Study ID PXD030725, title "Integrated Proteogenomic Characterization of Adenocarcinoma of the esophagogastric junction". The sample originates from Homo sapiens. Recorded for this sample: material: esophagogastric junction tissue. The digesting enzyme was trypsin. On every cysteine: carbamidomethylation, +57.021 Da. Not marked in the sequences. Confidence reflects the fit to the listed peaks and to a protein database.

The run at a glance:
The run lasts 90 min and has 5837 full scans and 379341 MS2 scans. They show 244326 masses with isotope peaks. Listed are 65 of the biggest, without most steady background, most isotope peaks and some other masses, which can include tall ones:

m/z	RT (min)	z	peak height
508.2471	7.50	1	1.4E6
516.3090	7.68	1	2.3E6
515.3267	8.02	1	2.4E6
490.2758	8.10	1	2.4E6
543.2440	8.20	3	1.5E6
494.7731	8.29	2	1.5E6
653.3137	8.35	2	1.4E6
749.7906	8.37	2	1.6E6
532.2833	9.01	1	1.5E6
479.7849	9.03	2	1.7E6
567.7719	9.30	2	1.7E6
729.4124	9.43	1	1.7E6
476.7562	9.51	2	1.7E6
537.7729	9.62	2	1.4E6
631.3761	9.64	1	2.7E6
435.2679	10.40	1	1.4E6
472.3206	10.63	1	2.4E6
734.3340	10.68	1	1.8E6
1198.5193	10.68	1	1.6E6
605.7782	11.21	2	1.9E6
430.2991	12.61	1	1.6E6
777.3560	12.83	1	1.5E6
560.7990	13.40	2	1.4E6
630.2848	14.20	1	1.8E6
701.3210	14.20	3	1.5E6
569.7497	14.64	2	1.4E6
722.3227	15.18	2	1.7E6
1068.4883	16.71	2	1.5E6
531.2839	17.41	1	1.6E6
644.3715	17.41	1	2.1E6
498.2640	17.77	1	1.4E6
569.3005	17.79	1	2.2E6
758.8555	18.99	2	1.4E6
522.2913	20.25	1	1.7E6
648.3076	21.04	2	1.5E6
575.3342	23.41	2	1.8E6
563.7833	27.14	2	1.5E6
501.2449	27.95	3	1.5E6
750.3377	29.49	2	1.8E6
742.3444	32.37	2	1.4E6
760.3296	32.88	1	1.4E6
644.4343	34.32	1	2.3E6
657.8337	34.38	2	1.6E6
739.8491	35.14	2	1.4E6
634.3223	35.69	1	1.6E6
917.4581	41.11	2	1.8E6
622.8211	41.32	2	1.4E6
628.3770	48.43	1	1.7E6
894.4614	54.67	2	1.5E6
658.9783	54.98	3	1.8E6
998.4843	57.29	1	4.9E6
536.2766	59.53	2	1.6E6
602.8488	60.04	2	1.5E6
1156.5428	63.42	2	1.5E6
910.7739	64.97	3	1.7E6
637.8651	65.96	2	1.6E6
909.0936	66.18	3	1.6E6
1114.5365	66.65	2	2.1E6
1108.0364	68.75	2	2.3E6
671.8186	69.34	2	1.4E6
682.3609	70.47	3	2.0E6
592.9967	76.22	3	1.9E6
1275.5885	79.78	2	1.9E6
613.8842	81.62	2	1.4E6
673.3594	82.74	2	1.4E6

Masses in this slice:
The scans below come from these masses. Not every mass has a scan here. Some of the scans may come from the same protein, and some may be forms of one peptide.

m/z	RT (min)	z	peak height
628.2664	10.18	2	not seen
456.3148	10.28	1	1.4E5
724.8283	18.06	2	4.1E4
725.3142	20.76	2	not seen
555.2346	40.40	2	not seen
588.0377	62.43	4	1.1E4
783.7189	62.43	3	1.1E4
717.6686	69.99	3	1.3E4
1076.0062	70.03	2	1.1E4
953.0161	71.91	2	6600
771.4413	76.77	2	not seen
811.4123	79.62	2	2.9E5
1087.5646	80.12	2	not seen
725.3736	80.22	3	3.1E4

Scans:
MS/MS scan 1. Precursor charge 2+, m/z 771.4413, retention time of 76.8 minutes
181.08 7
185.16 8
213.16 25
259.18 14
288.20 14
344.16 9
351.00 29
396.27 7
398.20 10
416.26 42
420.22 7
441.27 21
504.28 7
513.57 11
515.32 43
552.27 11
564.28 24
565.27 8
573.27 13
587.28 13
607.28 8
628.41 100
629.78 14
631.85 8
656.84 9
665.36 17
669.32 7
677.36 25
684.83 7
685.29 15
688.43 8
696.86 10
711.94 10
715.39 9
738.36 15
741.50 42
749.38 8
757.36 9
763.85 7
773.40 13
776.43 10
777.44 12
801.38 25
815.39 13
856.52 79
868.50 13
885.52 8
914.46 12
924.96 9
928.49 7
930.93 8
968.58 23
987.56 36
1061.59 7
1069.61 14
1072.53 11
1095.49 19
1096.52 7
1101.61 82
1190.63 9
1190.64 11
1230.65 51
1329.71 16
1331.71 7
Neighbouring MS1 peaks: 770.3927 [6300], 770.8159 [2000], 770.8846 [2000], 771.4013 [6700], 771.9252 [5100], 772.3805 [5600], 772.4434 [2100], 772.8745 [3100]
Peak assignments: 288.20 y2 +IR; 416.26 y3 +Q; 515.32 y4 +V; 628.41 y5 +L; 741.50 y6 +I; 856.52 y7 +D; 987.56 y8 +M; 1101.61 y9 +N; 1230.65 y10 +E; 1329.71 y11 +V; 665.36 y11++; 213.16 b2 +LV; 441.27 b4 +VE; 801.38 b7 +NMD; 914.46 b8 +I; 656.84 y11-NH3++; 669.32 b6-NH3; 185.16 a2
Proposed sequence: LVVENMDILVQIR (prob. 99%)
From: Nck-associated protein 1-like (NCKAP1L, P55160)

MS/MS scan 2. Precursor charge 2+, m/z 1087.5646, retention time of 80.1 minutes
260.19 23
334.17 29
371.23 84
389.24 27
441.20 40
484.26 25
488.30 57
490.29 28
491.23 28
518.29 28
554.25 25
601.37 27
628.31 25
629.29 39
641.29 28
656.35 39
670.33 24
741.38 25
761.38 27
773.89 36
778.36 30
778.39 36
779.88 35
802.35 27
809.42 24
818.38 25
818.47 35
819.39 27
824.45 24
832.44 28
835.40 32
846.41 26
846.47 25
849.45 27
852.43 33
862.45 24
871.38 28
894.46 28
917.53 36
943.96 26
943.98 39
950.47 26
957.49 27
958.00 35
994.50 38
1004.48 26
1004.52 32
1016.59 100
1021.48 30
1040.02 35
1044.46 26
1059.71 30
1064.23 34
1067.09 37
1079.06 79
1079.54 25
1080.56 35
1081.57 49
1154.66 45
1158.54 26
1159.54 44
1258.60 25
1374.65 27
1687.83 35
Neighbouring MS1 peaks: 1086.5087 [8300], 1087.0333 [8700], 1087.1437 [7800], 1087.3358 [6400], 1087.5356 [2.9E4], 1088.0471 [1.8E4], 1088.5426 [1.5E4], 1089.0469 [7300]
Peak assignments: 389.24 y3 +ELK; 917.53 y8; 1016.59 y9 +V; 849.45 y14++; 957.49 y16++ +SE; 835.40 b7; 1021.48 b8 +W; 1158.54 b9 +H; 371.23 y3-H2O; 818.38 b7-NH3; 778.36 b13-H2O++; 1079.06 prec-NH3++; 554.25 internal MWHV; 958.00 y16++ isotope
Proposed sequence: FLSENLMWHVTSQIVELK (prob. 90%)
From: Nck-associated protein 1-like (NCKAP1L, P55160)

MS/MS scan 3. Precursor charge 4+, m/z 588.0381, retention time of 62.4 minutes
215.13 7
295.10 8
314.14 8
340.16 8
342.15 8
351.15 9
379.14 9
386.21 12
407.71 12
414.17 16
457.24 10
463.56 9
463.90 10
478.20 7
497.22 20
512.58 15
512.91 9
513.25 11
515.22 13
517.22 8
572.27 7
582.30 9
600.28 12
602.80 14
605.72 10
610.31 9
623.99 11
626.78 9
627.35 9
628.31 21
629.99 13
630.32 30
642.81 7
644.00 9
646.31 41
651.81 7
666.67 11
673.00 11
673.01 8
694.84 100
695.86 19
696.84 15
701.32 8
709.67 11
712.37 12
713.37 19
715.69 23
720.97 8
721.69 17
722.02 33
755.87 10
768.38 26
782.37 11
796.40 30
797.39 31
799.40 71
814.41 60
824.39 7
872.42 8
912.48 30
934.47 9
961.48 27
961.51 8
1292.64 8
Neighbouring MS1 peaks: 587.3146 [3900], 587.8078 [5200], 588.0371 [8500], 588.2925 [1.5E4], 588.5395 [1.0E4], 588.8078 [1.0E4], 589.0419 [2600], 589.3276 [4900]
Peak assignments: 712.37 y6; 799.40 y7 +S; 912.48 y8 +L; 602.80 y10++ +EY; 646.31 y11++ +S; 694.84 y12++ +P; 463.56 y12+++; 768.38 y13++ +F; 512.58 y13+++; 721.69 y18+++; 600.28 b5; 701.32 b6 +T; 814.41 b7 +I; 407.71 b7++; 961.48 b8 +F; 782.37 y7-NH3; 796.40 b7-H2O; 314.14 internal PSE; 414.17 internal FEH; 515.22 internal FEHT; 463.90 y12+++ isotope; 722.02 y18+++ isotope; 797.39 b7-H2O isotope
Proposed sequence: SVFEHTIFPSEYLSSHLEAR (prob. 99%)
From: Nck-associated protein 1-like (NCKAP1L, P55160)

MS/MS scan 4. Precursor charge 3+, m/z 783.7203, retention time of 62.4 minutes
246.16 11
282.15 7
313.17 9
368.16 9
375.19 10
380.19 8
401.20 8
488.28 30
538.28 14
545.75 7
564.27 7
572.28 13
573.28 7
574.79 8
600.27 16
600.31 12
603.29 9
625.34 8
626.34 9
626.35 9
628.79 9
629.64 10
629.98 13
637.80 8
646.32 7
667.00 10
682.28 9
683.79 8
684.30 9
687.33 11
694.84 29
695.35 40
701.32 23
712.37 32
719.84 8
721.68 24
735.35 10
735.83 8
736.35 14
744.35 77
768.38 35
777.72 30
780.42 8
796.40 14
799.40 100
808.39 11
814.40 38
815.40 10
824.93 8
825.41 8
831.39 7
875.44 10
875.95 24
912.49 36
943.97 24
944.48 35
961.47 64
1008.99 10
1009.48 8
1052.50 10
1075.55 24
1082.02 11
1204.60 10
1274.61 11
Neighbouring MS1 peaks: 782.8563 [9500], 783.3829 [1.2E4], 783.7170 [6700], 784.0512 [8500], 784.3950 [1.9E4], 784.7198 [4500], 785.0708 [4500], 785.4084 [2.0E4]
The same neutral mass as scan 3, in a different charge state and at about the same time. Shared peaks include that scan's b8, y6, y7, y8, y11++, y12++, y13++ and y18+++.
Peak assignments: 246.16 y2 +AR; 375.19 y3 +E; 488.28 y4 +L; 625.34 y5 +H; 313.17 y5++; 712.37 y6 +S; 799.40 y7 +S; 912.49 y8 +L; 1075.55 y9 +Y; 538.28 y9++; 1204.60 y10 +E; 646.32 y11++ +S; 694.84 y12++ +P; 768.38 y13++ +F; 824.93 y14++ +I; 875.44 y15++ +T; 943.97 y16++ +H; 1082.02 y18++ +FE; 721.68 y18+++; 600.27 b5; 701.32 b6 +T; 814.40 b7 +I; 961.47 b8 +F; 573.28 b10++ +PS; 1274.61 b11 +E; 637.80 b11++; 1052.50 b18++; 695.35 y6-NH3; 796.40 b7-H2O; 564.27 b10-H2O++; 628.79 b11-H2O++; 572.28 a5; 777.72 prec-H2O+++; 368.16 internal EHT; 380.19 internal HLE; 944.48 y16++ isotope
Proposed sequence: SVFEHTIFPSEYLSSHLEAR (prob. 99%)
From: Nck-associated protein 1-like (NCKAP1L, P55160)

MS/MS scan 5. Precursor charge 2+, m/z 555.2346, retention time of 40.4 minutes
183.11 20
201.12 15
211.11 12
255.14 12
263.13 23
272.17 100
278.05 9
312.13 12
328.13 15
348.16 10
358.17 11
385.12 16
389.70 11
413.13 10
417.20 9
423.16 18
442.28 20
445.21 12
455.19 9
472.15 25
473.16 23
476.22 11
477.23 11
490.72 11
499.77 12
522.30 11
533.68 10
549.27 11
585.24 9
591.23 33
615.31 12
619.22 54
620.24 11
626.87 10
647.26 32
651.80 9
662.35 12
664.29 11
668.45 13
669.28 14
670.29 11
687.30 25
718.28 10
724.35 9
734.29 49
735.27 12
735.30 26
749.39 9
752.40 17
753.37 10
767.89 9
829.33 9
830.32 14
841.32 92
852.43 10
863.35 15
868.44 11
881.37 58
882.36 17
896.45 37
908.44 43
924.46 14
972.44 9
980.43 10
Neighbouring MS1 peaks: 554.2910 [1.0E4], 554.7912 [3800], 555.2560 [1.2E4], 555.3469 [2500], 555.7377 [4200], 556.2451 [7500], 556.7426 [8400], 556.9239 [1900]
Peak assignments: 263.13 y2 +PF; 423.16 y3 +C; 647.26 y5 +SH; 734.29 y6 +S; 881.37 y7 +F; 980.43 y8 +V; 490.72 y8++; 687.30 b6; 863.35 y7-H2O; 211.11 b2-H2O; 358.17 b3-H2O; 445.21 b4-H2O; 829.33 b7-H2O; 201.12 a2; 312.13 internal SSH; 472.15 internal SSHC
Proposed sequence: EVFSSHCPF (prob. 99%)
From: Nck-associated protein 1-like (NCKAP1L, P55160)

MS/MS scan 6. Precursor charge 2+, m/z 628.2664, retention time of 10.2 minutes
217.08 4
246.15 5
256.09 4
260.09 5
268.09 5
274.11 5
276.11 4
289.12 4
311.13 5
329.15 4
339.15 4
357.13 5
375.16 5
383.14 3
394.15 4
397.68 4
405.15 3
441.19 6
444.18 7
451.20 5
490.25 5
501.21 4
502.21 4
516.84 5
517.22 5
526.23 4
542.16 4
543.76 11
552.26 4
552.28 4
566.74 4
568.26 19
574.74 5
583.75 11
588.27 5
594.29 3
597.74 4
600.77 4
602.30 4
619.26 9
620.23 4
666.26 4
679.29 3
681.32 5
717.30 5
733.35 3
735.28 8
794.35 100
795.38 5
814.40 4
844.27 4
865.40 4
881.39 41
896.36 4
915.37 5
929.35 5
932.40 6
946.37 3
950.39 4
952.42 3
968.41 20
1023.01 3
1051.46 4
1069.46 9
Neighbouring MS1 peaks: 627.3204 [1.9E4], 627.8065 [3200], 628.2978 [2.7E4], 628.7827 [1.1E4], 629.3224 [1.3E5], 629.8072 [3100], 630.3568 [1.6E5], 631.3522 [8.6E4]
Peak assignments: 568.26 y4; 794.35 y6 +PE; 397.68 y6++; 881.39 y7 +S; 441.19 y7++; 968.41 y8 +S; 1069.46 y9 +T; 946.37 b9; 679.29 y5-H2O; 950.39 y8-H2O; 1051.46 y9-H2O; 526.23 y9-H2O++; 583.75 y10-H2O++; 444.18 b5-H2O; 619.26 prec-H2O++; 217.08 internal DT
Proposed sequence: ADTSSPEEEYK (prob. 99%)
From: Nck-associated protein 1-like (NCKAP1L, P55160)

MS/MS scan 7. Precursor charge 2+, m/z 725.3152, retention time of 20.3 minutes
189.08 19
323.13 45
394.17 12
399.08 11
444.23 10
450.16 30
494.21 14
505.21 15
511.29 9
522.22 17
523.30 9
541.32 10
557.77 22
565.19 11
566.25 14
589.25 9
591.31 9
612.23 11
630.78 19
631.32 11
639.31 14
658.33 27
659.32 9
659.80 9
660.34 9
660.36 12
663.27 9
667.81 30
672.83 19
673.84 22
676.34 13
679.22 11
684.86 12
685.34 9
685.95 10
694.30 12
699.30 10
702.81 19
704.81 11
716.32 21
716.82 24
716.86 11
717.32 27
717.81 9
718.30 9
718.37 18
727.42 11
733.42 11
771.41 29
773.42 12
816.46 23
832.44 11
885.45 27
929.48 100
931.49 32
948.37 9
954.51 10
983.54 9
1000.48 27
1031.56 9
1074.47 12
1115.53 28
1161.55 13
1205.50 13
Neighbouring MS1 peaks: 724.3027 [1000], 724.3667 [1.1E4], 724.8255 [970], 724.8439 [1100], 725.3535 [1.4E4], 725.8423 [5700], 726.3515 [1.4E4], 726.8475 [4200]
Peak assignments: 658.33 y5; 771.41 y6 +I; 885.45 y7 +N; 1000.48 y8 +N(deam); 557.77 y9++ +N; 639.31 y10++ +Y; 667.81 y11++ +G; 450.16 b4; 565.19 b5 +N(deam); 679.22 b6 +N; 630.78 y10-NH3++; 716.32 prec-H2O++; 716.82 prec-NH3++; 717.32 prec-NH3++ isotope
Proposed sequence: DGYNN(deam)NIHCLTK (prob. 95%)
From: Nck-associated protein 1-like (NCKAP1L, P55160)

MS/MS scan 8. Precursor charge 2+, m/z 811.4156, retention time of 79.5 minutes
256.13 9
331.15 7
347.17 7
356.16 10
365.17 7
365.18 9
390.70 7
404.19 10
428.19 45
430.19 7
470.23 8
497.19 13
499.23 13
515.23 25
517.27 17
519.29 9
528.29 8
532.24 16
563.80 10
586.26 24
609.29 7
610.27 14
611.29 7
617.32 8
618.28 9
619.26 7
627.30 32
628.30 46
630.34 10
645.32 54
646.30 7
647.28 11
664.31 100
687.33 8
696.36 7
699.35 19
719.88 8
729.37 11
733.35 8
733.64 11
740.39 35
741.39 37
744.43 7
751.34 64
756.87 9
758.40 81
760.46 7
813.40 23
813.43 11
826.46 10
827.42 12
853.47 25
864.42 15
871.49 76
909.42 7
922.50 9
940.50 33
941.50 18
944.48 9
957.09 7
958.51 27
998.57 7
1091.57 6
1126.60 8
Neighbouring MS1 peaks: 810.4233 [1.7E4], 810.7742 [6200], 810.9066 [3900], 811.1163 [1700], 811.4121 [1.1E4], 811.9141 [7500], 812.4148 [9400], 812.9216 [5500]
Peak assignments: 365.18 y3 +QAF; 664.31 y6 +PAM; 751.34 y7 +S; 864.42 y8 +L; 532.24 b6; 645.32 b7 +I; 758.40 b8 +I; 871.49 b9 +L; 958.51 b10 +S; 1126.60 b12 +PA; 347.17 y3-H2O; 647.28 y6-NH3; 356.16 b4-H2O; 627.30 b7-H2O; 740.39 b8-H2O; 853.47 b9-H2O; 940.50 b10-H2O; 941.50 b10-NH3; 256.13 internal SPA; 428.19 internal PAMQ; 499.23 internal PAMQA
Proposed sequence: QASSGTIILSPAMQAF (prob. 90%)
From: Nck-associated protein 1-like (NCKAP1L, P55160)

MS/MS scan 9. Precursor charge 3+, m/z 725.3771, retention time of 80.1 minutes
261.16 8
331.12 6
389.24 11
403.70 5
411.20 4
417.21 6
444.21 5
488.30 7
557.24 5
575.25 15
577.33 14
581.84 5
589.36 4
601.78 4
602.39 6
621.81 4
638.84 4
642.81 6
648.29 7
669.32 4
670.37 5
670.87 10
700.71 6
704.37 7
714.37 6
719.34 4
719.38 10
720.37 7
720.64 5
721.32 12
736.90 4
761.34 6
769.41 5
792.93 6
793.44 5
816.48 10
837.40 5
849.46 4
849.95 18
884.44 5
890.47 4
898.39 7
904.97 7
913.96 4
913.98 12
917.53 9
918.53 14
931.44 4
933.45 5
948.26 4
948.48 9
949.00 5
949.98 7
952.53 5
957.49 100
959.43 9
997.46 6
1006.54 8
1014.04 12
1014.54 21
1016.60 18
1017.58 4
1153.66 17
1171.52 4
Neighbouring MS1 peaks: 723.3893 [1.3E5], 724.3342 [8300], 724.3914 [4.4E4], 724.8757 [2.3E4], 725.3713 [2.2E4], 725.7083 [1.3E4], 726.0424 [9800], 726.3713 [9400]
The same neutral mass as scan 2, in a different charge state and at about the same time. The peaks in common include that scan's y3, y8, y9, y14++ and y16++.
Peak assignments: 389.24 y3 +ELK; 488.30 y4 +V; 816.48 y7 +SQI; 917.53 y8 +T; 1016.60 y9 +V; 1153.66 y10 +H; 577.33 y10++; 670.37 y11++ +W; 849.46 y14++ +NLM; 913.98 y15++ +E; 957.49 y16++ +S; 1014.04 y17++ +L; 261.16 b2 +FL; 704.37 b6; 1014.54 b17++; 904.97 y15-H2O++; 948.48 y16-H2O++; 949.00 y16-NH3++; 884.44 b15-H2O++; 719.38 prec-H2O+++; 331.12 internal SEN; 444.21 internal LSEN
Proposed sequence: FLSENLMWHVTSQIVELK (prob. 99%)
From: Nck-associated protein 1-like (NCKAP1L, P55160)

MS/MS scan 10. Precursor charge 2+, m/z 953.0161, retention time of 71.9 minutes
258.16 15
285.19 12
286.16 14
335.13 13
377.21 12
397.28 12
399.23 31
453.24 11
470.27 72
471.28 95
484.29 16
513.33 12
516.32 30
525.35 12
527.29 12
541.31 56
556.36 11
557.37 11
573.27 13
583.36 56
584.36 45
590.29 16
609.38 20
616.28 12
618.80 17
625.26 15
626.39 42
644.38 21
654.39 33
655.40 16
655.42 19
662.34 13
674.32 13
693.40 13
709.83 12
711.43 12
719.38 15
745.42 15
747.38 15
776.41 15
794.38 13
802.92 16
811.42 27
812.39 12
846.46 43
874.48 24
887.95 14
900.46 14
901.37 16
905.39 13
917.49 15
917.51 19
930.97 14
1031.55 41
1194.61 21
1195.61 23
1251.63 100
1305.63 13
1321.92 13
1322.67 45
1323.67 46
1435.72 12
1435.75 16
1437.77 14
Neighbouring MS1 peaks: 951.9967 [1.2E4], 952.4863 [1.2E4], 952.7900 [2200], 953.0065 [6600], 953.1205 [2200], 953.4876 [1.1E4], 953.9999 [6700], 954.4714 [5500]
Peak assignments: 516.32 y4; 644.38 y5 +Q; 745.42 y6 +T; 846.46 y7 +T; 917.51 y8 +A; 1031.55 y9 +N; 1194.61 y10 +Y; 1251.63 y11 +G; 1322.67 y12 +A; 1435.75 y13 +L; 811.42 y14++ +W; 917.49 y16++ +IV; 470.27 b4; 583.36 b5 +L; 654.39 b6 +A; 711.43 b7 +G; 874.48 b8 +Y; 900.46 y8-NH3; 1305.63 y12-NH3; 802.92 y14-NH3++; 693.40 b7-H2O; 258.16 internal VW-CO; 286.16 internal VW; 335.13 internal GYN; 1195.61 y10 isotope; 1323.67 y12 isotope
Proposed sequence: AIVWLAGYNATTQEIVR (prob. 99%)
From: Nck-associated protein 1-like (NCKAP1L, P55160)

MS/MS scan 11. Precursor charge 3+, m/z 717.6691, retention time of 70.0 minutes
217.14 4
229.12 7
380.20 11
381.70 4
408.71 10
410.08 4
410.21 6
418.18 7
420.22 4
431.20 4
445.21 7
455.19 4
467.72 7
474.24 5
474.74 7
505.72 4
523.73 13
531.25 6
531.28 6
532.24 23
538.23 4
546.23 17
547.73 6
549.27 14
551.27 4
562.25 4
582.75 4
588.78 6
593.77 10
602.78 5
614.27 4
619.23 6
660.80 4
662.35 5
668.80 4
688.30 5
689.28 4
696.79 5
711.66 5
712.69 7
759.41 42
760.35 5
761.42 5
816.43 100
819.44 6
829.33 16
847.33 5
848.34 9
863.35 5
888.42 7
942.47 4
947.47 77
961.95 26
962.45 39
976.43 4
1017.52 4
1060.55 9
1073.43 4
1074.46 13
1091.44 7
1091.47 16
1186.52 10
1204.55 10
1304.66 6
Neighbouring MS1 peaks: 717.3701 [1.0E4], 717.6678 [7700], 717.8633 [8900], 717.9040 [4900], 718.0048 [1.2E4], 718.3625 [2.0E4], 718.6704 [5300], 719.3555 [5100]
Peak assignments: 420.22 y3 +CLK; 549.27 y4 +E; 662.35 y5 +I; 759.41 y6 +P; 380.20 y6++; 816.43 y7 +G; 408.71 y7++; 947.47 y8 +M; 474.24 y8++; 1060.55 y9 +L; 1304.66 y11 +PF; 888.42 y15++; 961.95 y16++ +F; 229.12 b2 +EV; 847.33 b7; 1091.47 b9 +PF; 546.23 b9++; 1204.55 b10 +L; 602.78 b10++; 445.21 b4-H2O; 532.24 b5-H2O; 829.33 b7-H2O; 1073.43 b9-H2O; 1186.52 b10-H2O; 593.77 b10-H2O++; 711.66 prec-H2O+++; 962.45 y16++ isotope
Proposed sequence: EVFSSHCPFLMGPIECLK (prob. 99%)
From: Nck-associated protein 1-like (NCKAP1L, P55160)

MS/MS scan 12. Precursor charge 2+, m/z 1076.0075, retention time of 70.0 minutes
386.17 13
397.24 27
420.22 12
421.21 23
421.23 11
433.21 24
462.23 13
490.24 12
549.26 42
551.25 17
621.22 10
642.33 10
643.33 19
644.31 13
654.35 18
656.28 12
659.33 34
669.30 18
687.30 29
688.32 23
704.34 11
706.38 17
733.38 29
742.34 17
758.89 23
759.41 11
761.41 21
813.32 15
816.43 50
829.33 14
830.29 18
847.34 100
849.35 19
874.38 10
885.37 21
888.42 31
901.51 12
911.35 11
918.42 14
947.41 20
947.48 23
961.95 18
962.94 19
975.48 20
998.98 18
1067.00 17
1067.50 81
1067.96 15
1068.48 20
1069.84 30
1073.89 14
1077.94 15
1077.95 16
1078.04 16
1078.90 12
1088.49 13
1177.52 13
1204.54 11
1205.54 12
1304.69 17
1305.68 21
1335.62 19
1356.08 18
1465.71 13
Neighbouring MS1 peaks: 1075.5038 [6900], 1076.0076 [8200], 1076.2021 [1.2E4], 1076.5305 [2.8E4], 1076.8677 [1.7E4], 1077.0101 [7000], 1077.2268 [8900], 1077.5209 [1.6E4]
Same neutral mass as scan 11, at another charge and at about the same time. The peaks in common include that scan's b10, y4, y6, y7, y8, y11, y15++ and y16++.
Peak assignments: 549.26 y4; 759.41 y6 +PI; 816.43 y7 +G; 947.48 y8 +M; 1304.69 y11 +PFL; 888.42 y15++; 961.95 y16++ +F; 687.30 b6; 847.34 b7 +C; 1204.54 b10 +PFL; 669.30 b6-H2O; 829.33 b7-H2O; 1067.00 prec-H2O++; 1067.50 prec-NH3++; 421.21 internal VFSS; 643.33 internal PFLMGP; 1205.54 b10 isotope
Proposed sequence: EVFSSHCPFLMGPIECLK (prob. 90%)
From: Nck-associated protein 1-like (NCKAP1L, P55160)

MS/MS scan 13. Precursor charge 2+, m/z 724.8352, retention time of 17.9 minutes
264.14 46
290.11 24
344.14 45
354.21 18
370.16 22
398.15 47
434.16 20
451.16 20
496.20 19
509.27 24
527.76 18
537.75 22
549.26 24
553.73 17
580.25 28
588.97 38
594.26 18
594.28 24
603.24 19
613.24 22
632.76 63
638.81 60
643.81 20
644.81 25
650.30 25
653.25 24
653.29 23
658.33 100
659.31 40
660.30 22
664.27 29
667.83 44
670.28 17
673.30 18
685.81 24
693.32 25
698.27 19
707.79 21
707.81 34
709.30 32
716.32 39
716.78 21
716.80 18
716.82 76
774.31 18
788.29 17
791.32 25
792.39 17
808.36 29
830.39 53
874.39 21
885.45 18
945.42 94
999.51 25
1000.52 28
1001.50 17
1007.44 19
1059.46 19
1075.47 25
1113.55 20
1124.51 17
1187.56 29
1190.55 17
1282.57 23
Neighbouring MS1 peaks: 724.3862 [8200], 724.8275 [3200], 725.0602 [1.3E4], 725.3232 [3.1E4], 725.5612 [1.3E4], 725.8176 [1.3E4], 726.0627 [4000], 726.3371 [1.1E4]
Peak assignments: 658.33 y5; 999.51 y8 +NNI; 1113.55 y9 +N; 638.81 y10++ +Y; 774.31 b7-NH3; 716.32 prec-NH3++; 1000.52 y8 isotope
Proposed sequence: DGYNNNIHCLTK (prob. 90%)
From: Nck-associated protein 1-like (NCKAP1L, P55160)

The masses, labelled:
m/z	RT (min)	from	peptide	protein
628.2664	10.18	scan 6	ADTSSPEEEYK	NCKAP1L
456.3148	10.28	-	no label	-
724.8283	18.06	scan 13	DGYNNNIHCLTK	NCKAP1L
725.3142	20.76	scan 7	DGYNN(deam)NIHCLTK	NCKAP1L
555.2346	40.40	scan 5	EVFSSHCPF	NCKAP1L
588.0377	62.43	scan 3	SVFEHTIFPSEYLSSHLEAR	NCKAP1L
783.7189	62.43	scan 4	SVFEHTIFPSEYLSSHLEAR	NCKAP1L
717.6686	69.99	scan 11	EVFSSHCPFLMGPIECLK	NCKAP1L
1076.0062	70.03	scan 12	EVFSSHCPFLMGPIECLK	NCKAP1L
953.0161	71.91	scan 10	AIVWLAGYNATTQEIVR	NCKAP1L
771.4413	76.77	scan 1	LVVENMDILVQIR	NCKAP1L
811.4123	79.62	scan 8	QASSGTIILSPAMQAF	NCKAP1L
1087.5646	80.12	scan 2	FLSENLMWHVTSQIVELK	NCKAP1L
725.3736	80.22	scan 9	FLSENLMWHVTSQIVELK	NCKAP1L

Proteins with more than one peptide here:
- Scans 1, 2, 3, 4, 5, 6, 7, 8, 9, 10, 11, 12 and 13: 9 peptides of Nck-associated protein 1-like (NCKAP1L, P55160). These scans cover residues 697-716, 720-736, 800-815, 851-868, 870-882, 927-944, 985-995 and 1024-1035 of its 1127 residues.